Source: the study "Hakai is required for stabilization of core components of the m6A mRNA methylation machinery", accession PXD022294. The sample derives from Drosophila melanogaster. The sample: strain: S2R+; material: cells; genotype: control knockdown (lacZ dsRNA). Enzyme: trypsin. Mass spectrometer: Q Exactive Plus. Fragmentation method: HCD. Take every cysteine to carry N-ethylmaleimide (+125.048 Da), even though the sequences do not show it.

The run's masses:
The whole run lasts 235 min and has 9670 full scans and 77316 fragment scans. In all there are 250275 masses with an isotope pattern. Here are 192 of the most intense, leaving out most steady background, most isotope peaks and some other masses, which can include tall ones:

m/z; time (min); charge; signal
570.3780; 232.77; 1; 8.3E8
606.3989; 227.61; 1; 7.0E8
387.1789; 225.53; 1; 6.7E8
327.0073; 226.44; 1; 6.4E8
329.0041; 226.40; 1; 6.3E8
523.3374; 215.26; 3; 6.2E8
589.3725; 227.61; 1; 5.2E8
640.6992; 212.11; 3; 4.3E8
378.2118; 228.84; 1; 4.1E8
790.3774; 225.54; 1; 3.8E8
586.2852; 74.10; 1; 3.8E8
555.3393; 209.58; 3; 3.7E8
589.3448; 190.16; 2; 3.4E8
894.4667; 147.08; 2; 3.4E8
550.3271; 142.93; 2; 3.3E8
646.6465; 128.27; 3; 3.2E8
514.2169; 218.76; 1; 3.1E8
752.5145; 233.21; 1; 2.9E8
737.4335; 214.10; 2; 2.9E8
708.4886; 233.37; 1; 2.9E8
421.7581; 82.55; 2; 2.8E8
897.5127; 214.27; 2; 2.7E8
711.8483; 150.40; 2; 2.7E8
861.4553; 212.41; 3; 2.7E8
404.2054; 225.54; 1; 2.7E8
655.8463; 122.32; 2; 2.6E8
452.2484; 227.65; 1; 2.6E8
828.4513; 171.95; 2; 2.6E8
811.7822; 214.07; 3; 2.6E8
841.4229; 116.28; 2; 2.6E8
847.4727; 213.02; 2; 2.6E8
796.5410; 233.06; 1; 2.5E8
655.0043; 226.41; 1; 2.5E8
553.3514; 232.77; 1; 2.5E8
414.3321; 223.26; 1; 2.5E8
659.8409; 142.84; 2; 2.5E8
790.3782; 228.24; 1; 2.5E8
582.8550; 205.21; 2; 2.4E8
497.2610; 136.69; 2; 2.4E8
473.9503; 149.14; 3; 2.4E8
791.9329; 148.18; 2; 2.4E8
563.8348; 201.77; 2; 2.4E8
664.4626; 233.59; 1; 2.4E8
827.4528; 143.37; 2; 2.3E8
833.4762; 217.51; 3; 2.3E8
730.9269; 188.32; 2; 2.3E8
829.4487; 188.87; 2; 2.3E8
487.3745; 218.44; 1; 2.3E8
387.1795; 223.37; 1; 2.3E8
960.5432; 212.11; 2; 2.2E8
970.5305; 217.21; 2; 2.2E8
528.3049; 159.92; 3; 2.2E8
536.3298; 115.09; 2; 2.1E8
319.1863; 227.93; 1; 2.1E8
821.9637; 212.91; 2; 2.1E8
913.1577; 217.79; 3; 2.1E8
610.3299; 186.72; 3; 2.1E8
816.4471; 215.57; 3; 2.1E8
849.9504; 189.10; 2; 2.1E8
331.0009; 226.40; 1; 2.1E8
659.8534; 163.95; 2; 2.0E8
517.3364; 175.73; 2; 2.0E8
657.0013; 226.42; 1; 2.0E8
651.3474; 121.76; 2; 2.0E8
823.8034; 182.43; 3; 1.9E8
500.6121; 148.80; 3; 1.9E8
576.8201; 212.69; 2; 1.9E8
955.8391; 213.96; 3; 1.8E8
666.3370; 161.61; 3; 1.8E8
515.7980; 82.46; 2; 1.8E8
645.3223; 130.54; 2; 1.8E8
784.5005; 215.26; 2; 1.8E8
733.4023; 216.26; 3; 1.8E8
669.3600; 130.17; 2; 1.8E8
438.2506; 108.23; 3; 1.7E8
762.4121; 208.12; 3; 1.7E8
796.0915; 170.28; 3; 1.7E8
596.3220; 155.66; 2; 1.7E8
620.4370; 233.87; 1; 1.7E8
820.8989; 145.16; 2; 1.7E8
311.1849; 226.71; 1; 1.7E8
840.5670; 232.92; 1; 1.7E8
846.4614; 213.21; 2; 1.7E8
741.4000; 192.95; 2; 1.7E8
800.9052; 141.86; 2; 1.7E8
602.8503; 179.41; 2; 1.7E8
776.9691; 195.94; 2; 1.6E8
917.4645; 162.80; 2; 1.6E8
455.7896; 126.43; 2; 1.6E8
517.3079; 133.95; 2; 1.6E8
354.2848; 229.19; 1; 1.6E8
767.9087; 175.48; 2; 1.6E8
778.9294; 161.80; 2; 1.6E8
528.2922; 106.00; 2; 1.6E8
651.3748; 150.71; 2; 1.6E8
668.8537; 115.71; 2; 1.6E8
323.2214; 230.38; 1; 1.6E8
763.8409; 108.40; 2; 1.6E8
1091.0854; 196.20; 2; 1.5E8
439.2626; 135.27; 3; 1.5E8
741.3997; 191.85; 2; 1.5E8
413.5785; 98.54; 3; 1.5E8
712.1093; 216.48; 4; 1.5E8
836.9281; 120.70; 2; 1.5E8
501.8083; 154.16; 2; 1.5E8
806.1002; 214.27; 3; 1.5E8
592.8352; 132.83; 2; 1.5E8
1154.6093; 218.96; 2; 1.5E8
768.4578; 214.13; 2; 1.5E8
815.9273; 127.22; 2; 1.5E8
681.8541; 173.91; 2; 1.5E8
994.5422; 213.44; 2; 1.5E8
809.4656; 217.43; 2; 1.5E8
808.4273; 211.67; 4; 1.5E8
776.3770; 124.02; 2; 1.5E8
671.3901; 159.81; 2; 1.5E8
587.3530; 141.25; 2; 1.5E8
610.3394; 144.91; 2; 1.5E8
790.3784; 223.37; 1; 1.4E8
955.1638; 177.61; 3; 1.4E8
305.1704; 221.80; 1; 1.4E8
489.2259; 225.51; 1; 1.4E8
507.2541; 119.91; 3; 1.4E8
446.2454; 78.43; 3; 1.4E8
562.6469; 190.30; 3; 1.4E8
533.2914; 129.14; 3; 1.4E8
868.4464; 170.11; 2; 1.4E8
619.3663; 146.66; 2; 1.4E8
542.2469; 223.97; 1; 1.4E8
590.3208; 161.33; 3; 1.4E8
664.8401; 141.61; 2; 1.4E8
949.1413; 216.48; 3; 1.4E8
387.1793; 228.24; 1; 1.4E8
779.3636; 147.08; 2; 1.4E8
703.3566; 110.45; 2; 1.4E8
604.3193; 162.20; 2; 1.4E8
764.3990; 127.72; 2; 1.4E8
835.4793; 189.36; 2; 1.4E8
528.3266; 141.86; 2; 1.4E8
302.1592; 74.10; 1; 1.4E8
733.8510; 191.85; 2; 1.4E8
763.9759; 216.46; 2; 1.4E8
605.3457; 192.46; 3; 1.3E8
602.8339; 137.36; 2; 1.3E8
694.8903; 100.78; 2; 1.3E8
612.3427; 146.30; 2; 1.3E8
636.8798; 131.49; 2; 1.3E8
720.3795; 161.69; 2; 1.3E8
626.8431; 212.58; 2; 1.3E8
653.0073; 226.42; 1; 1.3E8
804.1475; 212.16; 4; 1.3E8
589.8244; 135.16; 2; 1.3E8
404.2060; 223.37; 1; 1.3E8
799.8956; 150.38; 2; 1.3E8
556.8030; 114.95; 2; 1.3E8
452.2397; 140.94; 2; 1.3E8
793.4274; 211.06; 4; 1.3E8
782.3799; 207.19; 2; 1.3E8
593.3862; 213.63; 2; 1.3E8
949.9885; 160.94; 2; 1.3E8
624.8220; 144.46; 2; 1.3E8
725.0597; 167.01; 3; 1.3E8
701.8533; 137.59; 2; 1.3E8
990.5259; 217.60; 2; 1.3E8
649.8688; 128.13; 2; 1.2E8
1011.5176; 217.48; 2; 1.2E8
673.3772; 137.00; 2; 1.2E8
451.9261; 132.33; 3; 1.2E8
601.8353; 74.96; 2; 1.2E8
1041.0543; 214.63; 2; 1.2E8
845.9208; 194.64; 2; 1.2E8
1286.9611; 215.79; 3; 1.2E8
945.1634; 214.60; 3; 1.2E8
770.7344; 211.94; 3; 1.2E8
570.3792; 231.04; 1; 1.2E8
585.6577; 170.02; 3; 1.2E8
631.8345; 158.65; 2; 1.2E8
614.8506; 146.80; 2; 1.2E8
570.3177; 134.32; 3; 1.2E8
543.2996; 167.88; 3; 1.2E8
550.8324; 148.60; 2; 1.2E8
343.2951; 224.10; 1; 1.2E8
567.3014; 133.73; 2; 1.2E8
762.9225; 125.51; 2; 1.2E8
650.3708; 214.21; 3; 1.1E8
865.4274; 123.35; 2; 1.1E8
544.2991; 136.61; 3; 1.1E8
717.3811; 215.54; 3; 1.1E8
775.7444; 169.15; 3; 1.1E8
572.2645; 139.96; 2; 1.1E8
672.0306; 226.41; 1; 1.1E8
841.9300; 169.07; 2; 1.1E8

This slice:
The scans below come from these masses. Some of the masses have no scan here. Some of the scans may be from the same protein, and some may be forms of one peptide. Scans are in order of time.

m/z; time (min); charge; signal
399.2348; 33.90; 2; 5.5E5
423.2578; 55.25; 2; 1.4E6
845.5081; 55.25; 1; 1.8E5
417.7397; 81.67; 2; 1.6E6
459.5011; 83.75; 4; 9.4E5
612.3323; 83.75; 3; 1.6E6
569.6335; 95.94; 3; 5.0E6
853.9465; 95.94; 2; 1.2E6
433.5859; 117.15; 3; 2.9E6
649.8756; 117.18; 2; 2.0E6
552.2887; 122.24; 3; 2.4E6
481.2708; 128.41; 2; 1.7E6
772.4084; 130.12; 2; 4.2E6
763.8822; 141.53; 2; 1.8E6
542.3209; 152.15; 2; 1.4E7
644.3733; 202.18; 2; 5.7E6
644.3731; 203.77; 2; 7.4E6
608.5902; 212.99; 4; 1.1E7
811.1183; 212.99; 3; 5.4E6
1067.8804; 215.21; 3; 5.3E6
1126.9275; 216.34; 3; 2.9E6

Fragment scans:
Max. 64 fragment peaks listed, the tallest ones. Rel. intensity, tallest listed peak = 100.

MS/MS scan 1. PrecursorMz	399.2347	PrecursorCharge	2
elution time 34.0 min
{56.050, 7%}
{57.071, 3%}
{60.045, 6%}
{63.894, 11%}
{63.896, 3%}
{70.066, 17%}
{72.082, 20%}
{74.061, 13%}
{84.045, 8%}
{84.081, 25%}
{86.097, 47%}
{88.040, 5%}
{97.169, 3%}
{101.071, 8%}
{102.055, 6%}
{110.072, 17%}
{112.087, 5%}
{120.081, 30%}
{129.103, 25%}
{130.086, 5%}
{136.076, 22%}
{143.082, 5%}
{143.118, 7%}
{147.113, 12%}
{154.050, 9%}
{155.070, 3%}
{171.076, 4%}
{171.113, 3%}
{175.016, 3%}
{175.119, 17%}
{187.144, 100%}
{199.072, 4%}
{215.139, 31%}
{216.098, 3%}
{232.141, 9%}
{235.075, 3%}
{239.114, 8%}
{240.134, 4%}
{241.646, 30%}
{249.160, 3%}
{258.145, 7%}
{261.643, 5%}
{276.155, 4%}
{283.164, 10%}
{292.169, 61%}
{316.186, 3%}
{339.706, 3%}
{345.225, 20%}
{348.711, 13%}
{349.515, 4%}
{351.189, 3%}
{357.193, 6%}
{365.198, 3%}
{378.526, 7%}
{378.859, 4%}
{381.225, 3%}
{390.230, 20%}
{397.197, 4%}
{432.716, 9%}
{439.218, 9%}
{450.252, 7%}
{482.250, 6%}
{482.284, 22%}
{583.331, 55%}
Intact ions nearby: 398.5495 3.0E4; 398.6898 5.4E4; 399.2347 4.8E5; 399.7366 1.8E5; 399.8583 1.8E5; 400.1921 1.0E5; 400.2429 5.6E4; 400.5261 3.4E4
Fragment annotation:
74.061: a1
86.097: imm L/I
110.072: imm H
112.087: imm R-NH3
143.118: int LG-CO
171.113: int LG
175.119: y1
187.144: a2
215.139: b2
232.141: y2
239.114: int TH
241.646: y4++
283.164: y5-H2O++
292.169: y5++
316.186: b3
339.706: y6-H2O++
345.225: y3
348.711: y6++
390.230: parent-H2O++
482.284: y4
583.331: y5
Best candidate: TLTHLGR (prob. 0.99)

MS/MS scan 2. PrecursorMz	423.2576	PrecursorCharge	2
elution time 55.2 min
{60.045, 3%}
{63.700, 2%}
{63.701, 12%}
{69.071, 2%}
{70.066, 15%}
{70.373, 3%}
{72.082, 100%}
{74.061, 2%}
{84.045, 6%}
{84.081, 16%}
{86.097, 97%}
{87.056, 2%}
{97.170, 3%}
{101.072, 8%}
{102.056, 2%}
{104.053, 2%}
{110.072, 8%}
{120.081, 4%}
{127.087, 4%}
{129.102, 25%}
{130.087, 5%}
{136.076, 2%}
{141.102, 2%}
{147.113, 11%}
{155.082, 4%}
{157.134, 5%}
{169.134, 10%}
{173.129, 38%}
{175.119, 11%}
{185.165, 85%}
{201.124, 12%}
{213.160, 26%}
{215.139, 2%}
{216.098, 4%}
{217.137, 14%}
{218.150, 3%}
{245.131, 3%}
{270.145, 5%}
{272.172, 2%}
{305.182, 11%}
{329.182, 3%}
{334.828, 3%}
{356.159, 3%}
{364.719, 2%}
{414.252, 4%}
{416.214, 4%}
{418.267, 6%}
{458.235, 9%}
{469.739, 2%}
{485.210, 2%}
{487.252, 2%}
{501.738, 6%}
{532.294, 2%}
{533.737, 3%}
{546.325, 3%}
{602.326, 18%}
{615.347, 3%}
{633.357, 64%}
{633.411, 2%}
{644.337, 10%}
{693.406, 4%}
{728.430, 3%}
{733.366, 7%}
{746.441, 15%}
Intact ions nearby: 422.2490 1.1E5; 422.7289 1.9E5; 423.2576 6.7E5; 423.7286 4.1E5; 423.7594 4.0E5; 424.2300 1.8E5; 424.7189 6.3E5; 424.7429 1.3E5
Fragment annotation:
60.045: imm S
72.082: imm V
84.045: imm Q-NH3
84.081: imm K-NH3
86.097: imm L/I
101.072: imm Q
129.102: y1-H2O
130.087: y1-NH3
147.113: y1
185.165: a2
201.124: y2-NH3
213.160: b2
216.098: int SQ
218.150: y2
305.182: y3
329.182: int LSQ
364.719: y7-H2O++
414.252: parent-H2O++
416.214: int SQLS
418.267: y4
546.325: y5
615.347: y6-H2O
633.357: y6
728.430: y7-H2O
746.441: y7
Best candidate: VLSQLSAK (prob. 0.99)

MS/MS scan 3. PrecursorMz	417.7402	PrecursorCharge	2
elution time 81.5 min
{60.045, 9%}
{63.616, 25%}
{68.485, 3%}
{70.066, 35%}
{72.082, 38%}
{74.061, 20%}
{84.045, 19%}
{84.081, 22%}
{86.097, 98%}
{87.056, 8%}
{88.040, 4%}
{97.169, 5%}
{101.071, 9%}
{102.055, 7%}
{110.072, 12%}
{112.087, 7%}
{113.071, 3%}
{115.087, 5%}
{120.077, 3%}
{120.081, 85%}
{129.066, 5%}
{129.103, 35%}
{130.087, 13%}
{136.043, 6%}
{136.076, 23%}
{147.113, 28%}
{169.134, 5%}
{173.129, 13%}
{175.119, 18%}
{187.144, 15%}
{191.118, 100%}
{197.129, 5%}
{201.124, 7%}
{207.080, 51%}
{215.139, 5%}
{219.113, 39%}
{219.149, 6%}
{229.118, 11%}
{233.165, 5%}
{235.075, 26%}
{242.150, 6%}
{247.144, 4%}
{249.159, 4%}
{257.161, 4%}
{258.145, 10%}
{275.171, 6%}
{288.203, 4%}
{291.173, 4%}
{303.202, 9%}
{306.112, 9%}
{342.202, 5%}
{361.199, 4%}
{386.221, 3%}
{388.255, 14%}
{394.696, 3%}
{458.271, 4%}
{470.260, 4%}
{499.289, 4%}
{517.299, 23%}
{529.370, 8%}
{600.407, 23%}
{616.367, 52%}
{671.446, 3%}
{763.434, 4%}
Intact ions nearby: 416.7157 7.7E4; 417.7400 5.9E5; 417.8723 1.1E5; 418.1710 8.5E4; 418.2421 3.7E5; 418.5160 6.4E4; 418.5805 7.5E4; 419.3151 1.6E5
Fragment annotation:
72.082: imm V
84.045: imm E-H2O
84.081: imm K-NH3
86.097: imm L/I
101.071: imm Q
102.055: imm E
120.081: imm F
129.103: y1-H2O
130.087: y1-NH3
147.113: y1
191.118: a2
201.124: int VE-CO
219.113: b2
219.149: int FV-CO
229.118: int VE
242.150: int LQ
247.144: int FV
257.161: y2-H2O
258.145: y2-NH3
275.171: y2
342.202: int VEL
388.255: y3
470.260: int VELQ
499.289: y4-H2O
517.299: y4
616.367: y5
763.434: y6
Best candidate: AFVELQK (prob. 0.99)

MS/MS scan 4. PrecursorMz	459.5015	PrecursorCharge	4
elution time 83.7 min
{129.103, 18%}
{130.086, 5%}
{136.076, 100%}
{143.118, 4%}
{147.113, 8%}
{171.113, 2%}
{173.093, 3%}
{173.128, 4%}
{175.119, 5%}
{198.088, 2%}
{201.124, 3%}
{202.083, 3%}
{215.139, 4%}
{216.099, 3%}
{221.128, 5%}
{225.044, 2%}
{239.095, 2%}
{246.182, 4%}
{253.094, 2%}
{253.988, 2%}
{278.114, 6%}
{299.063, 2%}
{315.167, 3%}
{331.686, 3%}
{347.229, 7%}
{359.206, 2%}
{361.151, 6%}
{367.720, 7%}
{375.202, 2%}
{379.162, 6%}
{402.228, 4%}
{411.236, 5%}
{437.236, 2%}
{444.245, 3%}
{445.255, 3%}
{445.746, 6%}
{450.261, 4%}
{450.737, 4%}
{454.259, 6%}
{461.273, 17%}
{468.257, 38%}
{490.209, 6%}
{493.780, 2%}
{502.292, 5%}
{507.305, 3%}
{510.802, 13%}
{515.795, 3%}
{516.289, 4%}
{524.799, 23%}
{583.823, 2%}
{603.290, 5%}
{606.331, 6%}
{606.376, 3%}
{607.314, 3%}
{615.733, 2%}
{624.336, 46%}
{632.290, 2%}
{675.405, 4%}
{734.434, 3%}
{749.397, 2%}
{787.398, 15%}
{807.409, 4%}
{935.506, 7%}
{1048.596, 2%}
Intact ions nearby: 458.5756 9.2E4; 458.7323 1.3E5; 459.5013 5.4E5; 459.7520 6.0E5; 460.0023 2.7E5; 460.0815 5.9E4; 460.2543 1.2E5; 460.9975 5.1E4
Fragment annotation:
129.103: y1-H2O
130.086: y1-NH3
136.076: imm Y
143.118: int LG-CO
147.113: y1
171.113: int LG
173.128: int TV-CO
198.088: int QS-H2O
201.124: int TV
202.083: int SN
216.099: int QS
246.182: y2
278.114: int YN
315.167: int VQS
347.229: y3
359.206: b7-NH3++
361.151: int YNT-H2O
367.720: b7++
379.162: int YNT
402.228: b8-H2O++
411.236: b8++
444.245: y4-NH3
461.273: y4
468.257: b9++
507.305: b5
515.795: b10-H2O++
516.289: b10-NH3++
524.799: b10++
606.331: b11++
606.376: b6
607.314: y5-NH3
624.336: y5
734.434: b7
787.398: y6
935.506: b9
1048.596: b10
Best candidate: KLGAHVQSNLYYNTVK (prob. 0.99)

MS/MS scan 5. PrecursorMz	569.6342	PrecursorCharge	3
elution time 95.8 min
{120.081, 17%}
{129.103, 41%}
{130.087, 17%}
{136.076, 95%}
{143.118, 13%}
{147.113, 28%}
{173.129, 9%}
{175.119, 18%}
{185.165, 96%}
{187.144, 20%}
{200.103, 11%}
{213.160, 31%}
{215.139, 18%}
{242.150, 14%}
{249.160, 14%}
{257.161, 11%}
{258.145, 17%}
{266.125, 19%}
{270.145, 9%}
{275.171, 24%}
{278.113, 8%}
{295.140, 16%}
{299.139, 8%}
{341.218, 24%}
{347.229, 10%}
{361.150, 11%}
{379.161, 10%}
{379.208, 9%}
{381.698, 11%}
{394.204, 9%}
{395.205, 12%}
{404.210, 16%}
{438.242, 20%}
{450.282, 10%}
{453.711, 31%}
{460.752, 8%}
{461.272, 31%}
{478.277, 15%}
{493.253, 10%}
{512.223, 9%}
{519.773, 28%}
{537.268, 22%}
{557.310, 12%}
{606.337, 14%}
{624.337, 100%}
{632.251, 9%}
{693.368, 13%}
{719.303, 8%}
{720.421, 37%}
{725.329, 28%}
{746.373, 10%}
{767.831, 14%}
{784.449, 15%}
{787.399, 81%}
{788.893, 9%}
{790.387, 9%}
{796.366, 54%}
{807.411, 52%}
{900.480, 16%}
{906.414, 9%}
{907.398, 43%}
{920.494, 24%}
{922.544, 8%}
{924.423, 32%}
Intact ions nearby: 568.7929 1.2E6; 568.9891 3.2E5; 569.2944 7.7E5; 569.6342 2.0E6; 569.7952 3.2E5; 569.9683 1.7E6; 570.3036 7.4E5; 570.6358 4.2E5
Relative to scan 4, the neutral mass is about 128.10 Da lighter. The peaks in common include scan 4's y1, y3, y4, y5 and y6. Shifted by that mass, divided by the ion's charge: that scan's b5 to 379.208 (b4 here), b6 to 478.277 (b5 here), b7 to 606.337 (b6 here), b9 to 807.411 (b8 here), b9++ to 404.210 (b8++ here).
Fragment annotation:
129.103: y1-H2O
130.087: y1-NH3
136.076: imm Y
143.118: a2
147.113: y1
242.150: b3
266.125: int GAH
278.113: int YN
347.229: y3
361.150: int YNT-H2O
379.161: int YNT
379.208: b4
394.204: y6++
395.205: b8-H2O++
404.210: b8++
450.282: a5
460.752: b9++
461.272: y4
478.277: b5
606.337: b6
624.337: y5
693.368: b7
787.399: y6
788.893: y14-NH3++
790.387: b8-NH3
807.411: b8
900.480: y7
920.494: b9
Best candidate: LGAHVQSNLYYNTVK (prob. 0.99)

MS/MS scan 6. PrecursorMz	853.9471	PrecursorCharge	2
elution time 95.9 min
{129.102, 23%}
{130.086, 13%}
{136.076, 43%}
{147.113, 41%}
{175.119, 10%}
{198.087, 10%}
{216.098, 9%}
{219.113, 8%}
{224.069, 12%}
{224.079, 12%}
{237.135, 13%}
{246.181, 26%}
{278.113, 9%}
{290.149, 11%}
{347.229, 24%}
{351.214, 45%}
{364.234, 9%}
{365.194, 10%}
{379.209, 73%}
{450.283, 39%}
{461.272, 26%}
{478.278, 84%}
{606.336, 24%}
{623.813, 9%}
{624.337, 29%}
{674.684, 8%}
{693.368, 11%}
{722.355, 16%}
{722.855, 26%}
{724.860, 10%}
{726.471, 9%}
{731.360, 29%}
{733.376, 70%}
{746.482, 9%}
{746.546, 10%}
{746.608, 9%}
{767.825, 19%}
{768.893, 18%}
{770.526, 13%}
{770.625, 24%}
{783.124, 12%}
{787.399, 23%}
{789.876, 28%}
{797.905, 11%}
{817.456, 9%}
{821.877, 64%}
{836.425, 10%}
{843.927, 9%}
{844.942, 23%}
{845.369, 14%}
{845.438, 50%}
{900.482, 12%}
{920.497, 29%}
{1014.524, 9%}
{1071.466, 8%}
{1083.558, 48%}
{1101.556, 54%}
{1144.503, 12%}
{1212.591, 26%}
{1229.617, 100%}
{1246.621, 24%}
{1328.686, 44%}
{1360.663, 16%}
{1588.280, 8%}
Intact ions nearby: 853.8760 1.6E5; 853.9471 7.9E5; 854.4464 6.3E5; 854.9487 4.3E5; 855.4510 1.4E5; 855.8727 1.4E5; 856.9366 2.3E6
Same neutral mass as scan 5, in a different charge state and at about the same time. The peaks in common include scan 5's b7, b9, y1, y3, y4, y5, y6 and y7.
Fragment annotation:
129.102: y1-H2O
130.086: y1-NH3
136.076: imm Y
147.113: y1
198.087: int QS-H2O
216.098: int QS
237.135: int HV
246.181: y2
278.113: int YN
347.229: y3
351.214: a4
365.194: int HVQ
379.209: b4
450.283: a5
461.272: y4
478.278: b5
606.336: b6
623.813: b11++
624.337: y5
693.368: b7
722.355: b13-H2O++
722.855: b13-H2O++ iso1
724.860: y12-NH3++
731.360: b13++
733.376: y12++
768.893: y13++
787.399: y6
844.942: parent-H2O++
845.438: parent-NH3++
900.482: y7
920.497: b9
1014.524: y8
1083.558: b10
1101.556: y9
1212.591: y10-NH3
1229.617: y10
1246.621: b11
1328.686: y11
1360.663: b12
Best candidate: LGAHVQSNLYYNTVK (prob. 0.99)

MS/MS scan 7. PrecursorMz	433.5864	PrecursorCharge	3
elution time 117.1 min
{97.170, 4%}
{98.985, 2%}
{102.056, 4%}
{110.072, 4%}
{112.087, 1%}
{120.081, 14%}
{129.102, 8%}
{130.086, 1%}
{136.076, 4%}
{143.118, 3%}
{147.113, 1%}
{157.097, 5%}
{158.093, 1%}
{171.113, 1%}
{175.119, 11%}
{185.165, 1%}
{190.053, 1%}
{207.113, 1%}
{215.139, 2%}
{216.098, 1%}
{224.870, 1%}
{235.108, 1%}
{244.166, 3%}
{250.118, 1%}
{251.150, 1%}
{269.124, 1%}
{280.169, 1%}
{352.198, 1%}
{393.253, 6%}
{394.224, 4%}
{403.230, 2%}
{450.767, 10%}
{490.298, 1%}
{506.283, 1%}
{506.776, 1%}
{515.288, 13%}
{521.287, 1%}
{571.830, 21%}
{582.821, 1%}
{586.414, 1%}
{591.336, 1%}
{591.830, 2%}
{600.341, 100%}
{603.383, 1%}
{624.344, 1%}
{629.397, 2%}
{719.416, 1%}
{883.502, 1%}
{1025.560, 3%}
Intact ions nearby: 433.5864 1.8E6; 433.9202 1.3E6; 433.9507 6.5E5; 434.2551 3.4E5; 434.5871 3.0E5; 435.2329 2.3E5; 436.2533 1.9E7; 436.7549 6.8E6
Fragment annotation:
102.056: imm E
112.087: imm R-NH3
129.102: a2
143.118: int GL-CO
157.097: b2
158.093: y1-NH3
171.113: int GL
175.119: y1
393.253: y6++
403.230: y3
450.767: y7++
506.283: y8-H2O++
506.776: y8-NH3++
515.288: y8++
571.830: y9++
591.336: y10-H2O++
591.830: y10-NH3++
600.341: y10++
629.397: y5
883.502: y7-NH3
Best candidate: VGLEDRLLVER (prob. 0.99)

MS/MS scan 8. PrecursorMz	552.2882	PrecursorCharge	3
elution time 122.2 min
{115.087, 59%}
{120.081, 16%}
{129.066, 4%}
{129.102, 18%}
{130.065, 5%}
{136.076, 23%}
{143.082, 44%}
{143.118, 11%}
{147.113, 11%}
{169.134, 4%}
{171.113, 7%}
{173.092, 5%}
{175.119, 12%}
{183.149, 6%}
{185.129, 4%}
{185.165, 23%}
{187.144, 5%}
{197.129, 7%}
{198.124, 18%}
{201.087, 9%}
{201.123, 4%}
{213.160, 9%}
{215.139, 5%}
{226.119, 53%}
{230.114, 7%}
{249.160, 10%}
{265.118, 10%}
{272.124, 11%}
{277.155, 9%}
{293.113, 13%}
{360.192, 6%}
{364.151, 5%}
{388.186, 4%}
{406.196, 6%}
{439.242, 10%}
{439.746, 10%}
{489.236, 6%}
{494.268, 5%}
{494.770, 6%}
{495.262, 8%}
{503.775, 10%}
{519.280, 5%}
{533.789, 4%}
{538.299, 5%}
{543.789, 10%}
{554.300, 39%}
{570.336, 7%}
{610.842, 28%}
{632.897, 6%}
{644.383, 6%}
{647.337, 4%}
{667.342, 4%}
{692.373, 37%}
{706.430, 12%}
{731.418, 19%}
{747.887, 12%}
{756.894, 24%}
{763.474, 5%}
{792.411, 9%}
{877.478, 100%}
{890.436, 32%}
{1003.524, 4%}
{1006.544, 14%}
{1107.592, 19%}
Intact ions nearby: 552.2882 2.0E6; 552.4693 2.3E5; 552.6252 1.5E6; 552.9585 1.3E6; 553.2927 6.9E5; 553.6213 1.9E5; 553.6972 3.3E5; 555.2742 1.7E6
Fragment annotation:
115.087: a2
120.081: imm F
129.102: y1-H2O
136.076: imm Y
143.082: b2
147.113: y1
173.092: int AE-CO
187.144: int LT-CO
197.129: int LT-H2O
201.087: int AE
215.139: int LT
230.114: int TQ
249.160: int YL-CO
265.118: int EY-CO
272.124: b3
277.155: int YL
293.113: int EY
364.151: int AEY
388.186: int EYL-H2O
406.196: int EYL
439.746: y7++
494.770: y8-H2O++
495.262: y8-NH3++
503.775: y8++
554.300: y9++
610.842: y10++
644.383: y5
692.373: y11++
731.418: y6
747.887: y12-H2O++
756.894: y12++
792.411: y13++
1006.544: y8
1107.592: y9
Best candidate: AAEYLTQFSNNLRK (prob. 0.99)

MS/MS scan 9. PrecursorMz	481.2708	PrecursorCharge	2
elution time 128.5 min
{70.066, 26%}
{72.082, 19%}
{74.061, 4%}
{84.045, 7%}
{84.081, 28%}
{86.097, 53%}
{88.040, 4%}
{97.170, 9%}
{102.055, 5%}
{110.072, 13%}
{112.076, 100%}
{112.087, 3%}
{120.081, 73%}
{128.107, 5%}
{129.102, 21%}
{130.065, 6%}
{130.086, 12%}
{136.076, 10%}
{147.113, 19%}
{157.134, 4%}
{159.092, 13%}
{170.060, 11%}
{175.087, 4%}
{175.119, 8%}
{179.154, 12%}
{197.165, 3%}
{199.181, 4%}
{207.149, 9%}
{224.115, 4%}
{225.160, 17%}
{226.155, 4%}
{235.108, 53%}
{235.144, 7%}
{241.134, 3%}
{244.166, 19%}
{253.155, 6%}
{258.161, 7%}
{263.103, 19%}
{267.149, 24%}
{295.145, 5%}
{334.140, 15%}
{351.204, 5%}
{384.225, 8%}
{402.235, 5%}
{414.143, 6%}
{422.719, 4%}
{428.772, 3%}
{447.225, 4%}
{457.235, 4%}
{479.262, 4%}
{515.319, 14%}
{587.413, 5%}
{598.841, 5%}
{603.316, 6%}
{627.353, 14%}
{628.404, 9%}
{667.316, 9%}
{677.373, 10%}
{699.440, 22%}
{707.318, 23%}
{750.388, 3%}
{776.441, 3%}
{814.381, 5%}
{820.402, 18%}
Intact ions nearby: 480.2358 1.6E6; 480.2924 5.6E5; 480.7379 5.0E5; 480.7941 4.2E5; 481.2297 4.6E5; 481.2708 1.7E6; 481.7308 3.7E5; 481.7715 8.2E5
Fragment annotation:
70.066: imm P
74.061: imm T
84.081: imm K-NH3
86.097: imm L/I
88.040: a1
120.081: imm F
129.102: y1-H2O
130.086: y1-NH3
147.113: y1
226.155: y2-H2O
235.108: a2
244.166: y2
258.161: y5++
263.103: b2
334.140: b3
384.225: y4-H2O
402.235: y4
447.225: b4
515.319: y5
628.404: y6
699.440: y7
Best candidate: DFALIGTPK (prob. 0.99)

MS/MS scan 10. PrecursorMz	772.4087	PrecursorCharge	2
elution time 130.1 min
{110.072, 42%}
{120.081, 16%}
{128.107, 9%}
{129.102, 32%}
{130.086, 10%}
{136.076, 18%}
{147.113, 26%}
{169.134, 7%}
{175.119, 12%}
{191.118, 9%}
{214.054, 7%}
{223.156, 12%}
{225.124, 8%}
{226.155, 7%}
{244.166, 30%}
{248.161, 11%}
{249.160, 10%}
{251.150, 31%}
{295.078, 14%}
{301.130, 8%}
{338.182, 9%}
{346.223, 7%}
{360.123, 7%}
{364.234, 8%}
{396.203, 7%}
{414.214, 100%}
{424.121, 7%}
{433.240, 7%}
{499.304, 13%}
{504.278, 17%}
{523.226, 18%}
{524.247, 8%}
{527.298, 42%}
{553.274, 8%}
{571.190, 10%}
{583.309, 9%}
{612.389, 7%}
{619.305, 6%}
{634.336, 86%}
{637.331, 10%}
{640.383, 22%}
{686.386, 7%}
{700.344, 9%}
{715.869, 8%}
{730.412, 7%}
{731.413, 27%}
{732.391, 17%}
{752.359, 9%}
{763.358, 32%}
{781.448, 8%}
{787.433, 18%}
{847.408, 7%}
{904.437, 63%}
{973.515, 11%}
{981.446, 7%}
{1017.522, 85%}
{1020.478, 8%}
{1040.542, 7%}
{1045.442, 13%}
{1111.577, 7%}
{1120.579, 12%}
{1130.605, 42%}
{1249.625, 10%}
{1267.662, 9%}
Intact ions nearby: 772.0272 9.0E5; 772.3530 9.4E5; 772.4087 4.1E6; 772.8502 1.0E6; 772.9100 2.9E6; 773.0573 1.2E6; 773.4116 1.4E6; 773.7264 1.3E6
Fragment annotation:
110.072: imm H
129.102: y1-H2O
130.086: y1-NH3
136.076: imm Y
147.113: y1
223.156: int HL-CO
248.161: y2
249.160: a2
251.150: int HL
301.130: int YH
364.234: int HLL
396.203: b3-H2O
414.214: b3
433.240: y4
499.304: a4
504.278: y5
527.298: b4
612.389: a5
619.305: y6
634.336: y12++
640.383: b5
715.869: y13++
732.391: y7
847.408: y8
904.437: y9
1017.522: y10
1040.542: b9
1111.577: b10
1130.605: y11
1267.662: y12
Best candidate: LYHLLGDLDANATK (prob. 0.99)

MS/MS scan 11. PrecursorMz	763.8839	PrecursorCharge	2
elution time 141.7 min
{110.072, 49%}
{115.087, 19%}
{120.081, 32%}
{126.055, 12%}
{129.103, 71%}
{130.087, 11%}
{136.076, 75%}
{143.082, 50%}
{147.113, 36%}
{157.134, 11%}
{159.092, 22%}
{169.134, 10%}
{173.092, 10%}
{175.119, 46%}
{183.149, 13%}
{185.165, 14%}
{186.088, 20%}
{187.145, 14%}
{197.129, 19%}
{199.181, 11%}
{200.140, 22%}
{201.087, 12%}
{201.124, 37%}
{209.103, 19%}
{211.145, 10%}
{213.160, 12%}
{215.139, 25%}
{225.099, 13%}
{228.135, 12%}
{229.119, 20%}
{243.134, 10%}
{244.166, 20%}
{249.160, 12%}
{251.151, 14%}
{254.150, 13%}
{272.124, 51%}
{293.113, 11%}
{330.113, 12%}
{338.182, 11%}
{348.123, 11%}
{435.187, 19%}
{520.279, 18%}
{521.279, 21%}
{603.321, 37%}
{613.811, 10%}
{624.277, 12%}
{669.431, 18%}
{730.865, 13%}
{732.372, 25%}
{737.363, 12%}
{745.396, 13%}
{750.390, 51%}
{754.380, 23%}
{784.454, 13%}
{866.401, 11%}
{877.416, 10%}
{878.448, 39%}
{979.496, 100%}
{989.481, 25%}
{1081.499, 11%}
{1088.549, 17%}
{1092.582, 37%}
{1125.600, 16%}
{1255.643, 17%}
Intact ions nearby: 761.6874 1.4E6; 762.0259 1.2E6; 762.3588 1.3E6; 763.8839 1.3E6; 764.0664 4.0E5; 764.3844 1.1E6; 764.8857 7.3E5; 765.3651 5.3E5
Relative to scan 8, the neutral mass is about 128.09 Da lighter. Recurring here: that scan's b2 and b3. Shifted by that mass: scan 8's y6 to 603.321 (y5 here), y8 to 878.448 (y7 here), y9 to 979.496 (y8 here).
Fragment annotation:
115.087: a2
120.081: imm F
136.076: imm Y
143.082: b2
173.092: int AE-CO
175.119: y1
187.145: int LT-CO
197.129: int LT-H2O
200.140: int NL-CO
201.087: int AE
215.139: int LT
228.135: int NL
272.124: b3
293.113: int EY
435.187: b4
603.321: y5
732.372: y6-H2O
750.390: y6
878.448: y7
979.496: y8
1092.582: y9
1255.643: y10
Best candidate: AAEYLTQFSNNLR (prob. 0.99)

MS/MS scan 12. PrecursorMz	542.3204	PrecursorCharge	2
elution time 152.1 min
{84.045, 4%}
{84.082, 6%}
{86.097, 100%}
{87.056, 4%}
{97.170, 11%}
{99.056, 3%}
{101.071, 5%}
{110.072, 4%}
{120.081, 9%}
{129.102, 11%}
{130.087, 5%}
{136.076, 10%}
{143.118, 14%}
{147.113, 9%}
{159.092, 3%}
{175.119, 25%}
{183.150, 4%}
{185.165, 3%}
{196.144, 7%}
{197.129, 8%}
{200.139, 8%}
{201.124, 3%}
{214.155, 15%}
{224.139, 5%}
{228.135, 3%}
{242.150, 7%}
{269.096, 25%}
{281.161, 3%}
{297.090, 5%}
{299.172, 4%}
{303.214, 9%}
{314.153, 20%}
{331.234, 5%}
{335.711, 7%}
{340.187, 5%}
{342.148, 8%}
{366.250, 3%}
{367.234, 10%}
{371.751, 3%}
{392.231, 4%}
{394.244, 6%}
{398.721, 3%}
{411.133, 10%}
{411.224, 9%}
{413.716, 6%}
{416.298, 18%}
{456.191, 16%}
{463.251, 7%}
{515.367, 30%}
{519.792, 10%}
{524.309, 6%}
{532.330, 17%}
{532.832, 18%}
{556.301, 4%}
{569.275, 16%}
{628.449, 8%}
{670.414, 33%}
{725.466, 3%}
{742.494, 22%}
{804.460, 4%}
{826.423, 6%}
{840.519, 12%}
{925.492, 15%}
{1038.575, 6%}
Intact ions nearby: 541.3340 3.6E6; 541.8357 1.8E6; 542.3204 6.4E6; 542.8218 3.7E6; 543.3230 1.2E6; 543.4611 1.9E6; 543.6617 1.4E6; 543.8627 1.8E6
Fragment annotation:
84.082: imm K-NH3
86.097: imm L/I
87.056: imm N
175.119: y1
200.139: int IN-CO
228.135: int IN
303.214: y2
314.153: a2
342.148: b2
371.751: y6++
416.298: y3
456.191: b3
515.367: y4
569.275: b4
628.449: y5
725.466: y6-NH3
742.494: y6
Best candidate: CINIVLKR (prob. 0.99)
Probable co-eluting peptide: QLGIPLEAIK (2+), giving y1 147.113, b2 242.150, b3 299.172, y3 331.234, y6 670.414, y8 840.519

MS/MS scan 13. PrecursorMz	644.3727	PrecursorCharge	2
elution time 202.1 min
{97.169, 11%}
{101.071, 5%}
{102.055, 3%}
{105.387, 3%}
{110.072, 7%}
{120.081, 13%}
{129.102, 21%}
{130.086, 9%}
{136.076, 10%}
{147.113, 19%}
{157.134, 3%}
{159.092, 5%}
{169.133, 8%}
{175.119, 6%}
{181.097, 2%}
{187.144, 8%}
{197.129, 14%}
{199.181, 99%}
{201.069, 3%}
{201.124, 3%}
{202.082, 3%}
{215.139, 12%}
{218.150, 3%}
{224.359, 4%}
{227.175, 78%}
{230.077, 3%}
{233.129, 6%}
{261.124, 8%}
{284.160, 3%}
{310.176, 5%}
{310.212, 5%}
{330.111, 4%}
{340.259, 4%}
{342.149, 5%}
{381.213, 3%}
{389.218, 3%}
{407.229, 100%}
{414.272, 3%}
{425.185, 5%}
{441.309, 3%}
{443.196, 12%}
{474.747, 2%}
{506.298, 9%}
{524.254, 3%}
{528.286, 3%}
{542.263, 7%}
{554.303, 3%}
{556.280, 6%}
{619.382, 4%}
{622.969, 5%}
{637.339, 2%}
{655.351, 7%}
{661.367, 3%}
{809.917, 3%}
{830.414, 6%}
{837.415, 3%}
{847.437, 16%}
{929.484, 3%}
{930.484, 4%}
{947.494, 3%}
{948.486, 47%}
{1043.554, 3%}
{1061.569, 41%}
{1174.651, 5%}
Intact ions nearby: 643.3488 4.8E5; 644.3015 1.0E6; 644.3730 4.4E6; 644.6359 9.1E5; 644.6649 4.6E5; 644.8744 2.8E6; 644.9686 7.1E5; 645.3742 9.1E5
Fragment annotation:
129.102: y1-H2O
130.086: y1-NH3
136.076: imm Y
147.113: y1
169.133: int VP-CO
187.144: int IT-CO
197.129: int VP
199.181: a2
215.139: int IT
227.175: b2
233.129: int PY-CO
261.124: int PY
310.176: y2
310.212: int LVP
330.111: int TC
340.259: b3
342.149: int CL
389.218: y3-H2O
407.229: y3
425.185: int ITC-H2O
441.309: b4
443.196: int ITC
474.747: y7++
506.298: y4
542.263: int TCLV
556.280: int LITC
619.382: y5
830.414: y6-NH3
847.437: y6
930.484: y7-H2O
948.486: y7
1043.554: y8-H2O
1061.569: y8
1174.651: y9
Best candidate: LLITCLVPYK (prob. 0.99)

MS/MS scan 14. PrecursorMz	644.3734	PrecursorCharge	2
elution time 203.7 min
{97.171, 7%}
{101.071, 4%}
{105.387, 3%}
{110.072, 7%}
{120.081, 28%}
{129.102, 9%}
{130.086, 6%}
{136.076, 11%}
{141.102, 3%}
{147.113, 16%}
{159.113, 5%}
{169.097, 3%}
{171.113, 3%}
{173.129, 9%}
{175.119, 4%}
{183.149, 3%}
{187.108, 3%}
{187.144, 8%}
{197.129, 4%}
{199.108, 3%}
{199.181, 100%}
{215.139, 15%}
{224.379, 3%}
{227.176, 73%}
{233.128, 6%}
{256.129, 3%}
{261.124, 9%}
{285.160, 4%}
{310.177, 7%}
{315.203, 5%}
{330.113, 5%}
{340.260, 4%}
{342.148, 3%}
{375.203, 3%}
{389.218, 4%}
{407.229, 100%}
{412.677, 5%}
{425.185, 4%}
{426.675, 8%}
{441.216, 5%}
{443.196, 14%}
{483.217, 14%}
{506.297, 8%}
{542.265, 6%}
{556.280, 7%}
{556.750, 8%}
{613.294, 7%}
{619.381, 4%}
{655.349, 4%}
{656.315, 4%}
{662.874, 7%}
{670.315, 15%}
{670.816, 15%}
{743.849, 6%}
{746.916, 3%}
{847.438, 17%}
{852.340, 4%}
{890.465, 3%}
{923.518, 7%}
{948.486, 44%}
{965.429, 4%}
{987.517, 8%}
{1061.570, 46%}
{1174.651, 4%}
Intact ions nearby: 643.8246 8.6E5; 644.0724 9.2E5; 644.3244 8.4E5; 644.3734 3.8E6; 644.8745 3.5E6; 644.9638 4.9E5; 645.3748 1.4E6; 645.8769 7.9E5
Same precursor as scan 13, but 2 min later. Recurring here: scan 13's y2, y3, y4, y5, y6, y7, y8 and y9.
Fragment annotation:
129.102: y1-H2O
130.086: y1-NH3
136.076: imm Y
147.113: y1
187.144: int IT-CO
197.129: int VP
199.181: a2
215.139: int IT
227.176: b2
233.128: int PY-CO
261.124: int PY
310.177: y2
330.113: int TC
340.260: b3
342.148: int CL
389.218: y3-H2O
407.229: y3
425.185: int ITC-H2O
441.216: int CLV
443.196: int ITC
506.297: y4
542.265: int TCLV
556.280: int LITC
619.381: y5
847.438: y6
948.486: y7
1061.570: y8
1174.651: y9
Best candidate: LLITCLVPYK (prob. 0.99)

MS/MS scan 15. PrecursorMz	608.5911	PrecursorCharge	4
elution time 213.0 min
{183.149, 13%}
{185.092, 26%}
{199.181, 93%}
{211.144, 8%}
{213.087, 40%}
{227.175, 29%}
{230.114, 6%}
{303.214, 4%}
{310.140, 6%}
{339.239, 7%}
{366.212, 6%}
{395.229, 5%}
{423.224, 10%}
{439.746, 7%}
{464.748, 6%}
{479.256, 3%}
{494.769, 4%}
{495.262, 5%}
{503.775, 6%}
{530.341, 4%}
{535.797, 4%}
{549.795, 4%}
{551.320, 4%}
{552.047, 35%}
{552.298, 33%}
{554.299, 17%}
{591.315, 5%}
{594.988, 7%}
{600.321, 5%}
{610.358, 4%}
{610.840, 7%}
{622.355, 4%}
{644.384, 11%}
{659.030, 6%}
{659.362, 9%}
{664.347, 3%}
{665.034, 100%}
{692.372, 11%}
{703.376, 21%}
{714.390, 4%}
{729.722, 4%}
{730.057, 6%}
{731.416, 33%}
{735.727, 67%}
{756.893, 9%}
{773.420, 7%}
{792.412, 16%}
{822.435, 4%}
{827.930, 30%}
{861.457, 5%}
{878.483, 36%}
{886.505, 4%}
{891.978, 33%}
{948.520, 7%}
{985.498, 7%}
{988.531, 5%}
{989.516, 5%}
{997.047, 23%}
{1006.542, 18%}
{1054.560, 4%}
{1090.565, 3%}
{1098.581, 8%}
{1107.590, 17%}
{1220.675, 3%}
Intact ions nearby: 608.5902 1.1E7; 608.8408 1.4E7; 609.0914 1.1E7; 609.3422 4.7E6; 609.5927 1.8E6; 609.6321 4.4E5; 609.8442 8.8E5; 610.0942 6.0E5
Compared with scan 8, the neutral mass is about 776.49 Da heavier. Recurring here: that scan's y8, y8++, y9, y9++, y10++, y11++, y12++ and y13++.
Fragment annotation:
183.149: int LP-CO
185.092: int PD-CO
199.181: a2
211.144: int LP
213.087: int PD
227.175: b2
230.114: int TQ
303.214: y2
310.140: int PDP
339.239: int PLK
366.212: y6++
423.224: int LPDP
439.746: y7++
494.769: y8-H2O++
495.262: y8-NH3++
503.775: y8++
530.341: y4
551.320: int PDPLK
552.047: y19++++
552.298: y19++++ iso1
554.299: y9++
594.988: y15+++
610.358: int PLKAAE
610.840: y10++
622.355: int PDPLKA
644.384: y5
665.034: y17+++
692.372: y11++
703.376: y18+++
714.390: y6-NH3
731.416: y6
735.727: y19+++
756.893: y12++
773.420: y20+++
792.412: y13++
827.930: y14++
861.457: y7-NH3
878.483: y7
891.978: y15++
948.520: y16++
988.531: y8-H2O
989.516: y8-NH3
997.047: y17++
1006.542: y8
1054.560: y18++
1090.565: y9-NH3
1107.590: y9
1220.675: y10
Best candidate: LLPDPLKAAEYLTQFSNNLRK (prob. 0.99)

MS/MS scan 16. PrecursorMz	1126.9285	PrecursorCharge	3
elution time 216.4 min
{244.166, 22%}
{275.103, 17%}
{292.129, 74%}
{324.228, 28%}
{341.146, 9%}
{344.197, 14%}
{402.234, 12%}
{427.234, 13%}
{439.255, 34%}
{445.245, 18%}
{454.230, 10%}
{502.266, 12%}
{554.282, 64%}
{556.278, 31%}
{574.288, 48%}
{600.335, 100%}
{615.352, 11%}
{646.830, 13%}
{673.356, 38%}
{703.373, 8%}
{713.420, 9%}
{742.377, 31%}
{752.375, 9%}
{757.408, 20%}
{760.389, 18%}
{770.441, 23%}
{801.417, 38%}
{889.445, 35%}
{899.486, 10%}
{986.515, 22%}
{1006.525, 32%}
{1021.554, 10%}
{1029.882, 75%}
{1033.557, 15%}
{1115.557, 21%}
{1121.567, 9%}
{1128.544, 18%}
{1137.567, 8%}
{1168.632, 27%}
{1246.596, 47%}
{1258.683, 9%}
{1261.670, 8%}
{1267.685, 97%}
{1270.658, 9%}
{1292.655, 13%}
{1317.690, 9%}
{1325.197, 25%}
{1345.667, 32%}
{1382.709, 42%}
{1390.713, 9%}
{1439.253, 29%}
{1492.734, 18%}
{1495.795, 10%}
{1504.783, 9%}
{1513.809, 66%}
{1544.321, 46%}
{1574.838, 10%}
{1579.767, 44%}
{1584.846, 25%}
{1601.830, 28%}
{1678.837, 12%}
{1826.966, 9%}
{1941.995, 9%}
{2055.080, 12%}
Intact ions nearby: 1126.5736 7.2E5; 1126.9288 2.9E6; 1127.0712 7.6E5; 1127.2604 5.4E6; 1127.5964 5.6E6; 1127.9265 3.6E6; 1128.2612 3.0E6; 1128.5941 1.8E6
Fragment annotation:
244.166: y2
275.103: b2-NH3
292.129: b2
324.228: int PLI
402.234: y4
439.255: int PLID
502.266: b4
554.282: int PLIDD
615.352: b5
757.408: y13++
1029.882: y28+++
1168.632: y21++
1258.683: y23-H2O++
1267.685: y23++
1317.690: y11
1325.197: y24++
1382.709: y25++
1439.253: y26++
1495.795: y27++
1513.809: y13
1544.321: y28++
1584.846: y14
1826.966: y16
1941.995: y17
2055.080: y18
Best candidate: YQPLIDDPTPAILDELAPVCKDFALIGTPK (prob. 0.99)

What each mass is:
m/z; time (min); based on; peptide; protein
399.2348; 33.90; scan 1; TLTHLGR; pds5
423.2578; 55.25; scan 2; VLSQLSAK; pds5
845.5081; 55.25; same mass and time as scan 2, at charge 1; VLSQLSAK; pds5
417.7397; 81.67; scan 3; AFVELQK; pds5
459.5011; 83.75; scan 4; KLGAHVQSNLYYNTVK; pds5
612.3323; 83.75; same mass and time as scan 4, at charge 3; KLGAHVQSNLYYNTVK; pds5
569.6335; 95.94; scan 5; LGAHVQSNLYYNTVK; pds5
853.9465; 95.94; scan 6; LGAHVQSNLYYNTVK; pds5
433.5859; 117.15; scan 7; VGLEDRLLVER; pds5
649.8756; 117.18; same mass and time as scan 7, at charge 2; VGLEDRLLVER; pds5
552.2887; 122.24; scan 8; AAEYLTQFSNNLRK; pds5
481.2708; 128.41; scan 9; DFALIGTPK; pds5
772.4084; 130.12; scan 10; LYHLLGDLDANATK; pds5
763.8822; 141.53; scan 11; AAEYLTQFSNNLR; pds5
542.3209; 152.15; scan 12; CINIVLKR; pds5
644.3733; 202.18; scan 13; LLITCLVPYK; pds5
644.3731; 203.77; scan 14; LLITCLVPYK; pds5
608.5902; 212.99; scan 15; LLPDPLKAAEYLTQFSNNLRK; pds5
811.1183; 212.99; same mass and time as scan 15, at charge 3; LLPDPLKAAEYLTQFSNNLRK; pds5
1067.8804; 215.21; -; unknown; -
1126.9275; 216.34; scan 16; YQPLIDDPTPAILDELAPVCKDFALIGTPK; pds5

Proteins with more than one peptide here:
- Scans 1, 2, 3, 4, 5, 6, 7, 8, 9, 10, 11, 12, 13, 14, 15 and 16: 14 peptides of Precocious dissociation of sisters 5, isoform A (pds5, A1Z8S6). These scans cover residues 441-461, 471-491, 516-523, 530-550, 557-564, 581-596 and 685-721 of its 1218 residues.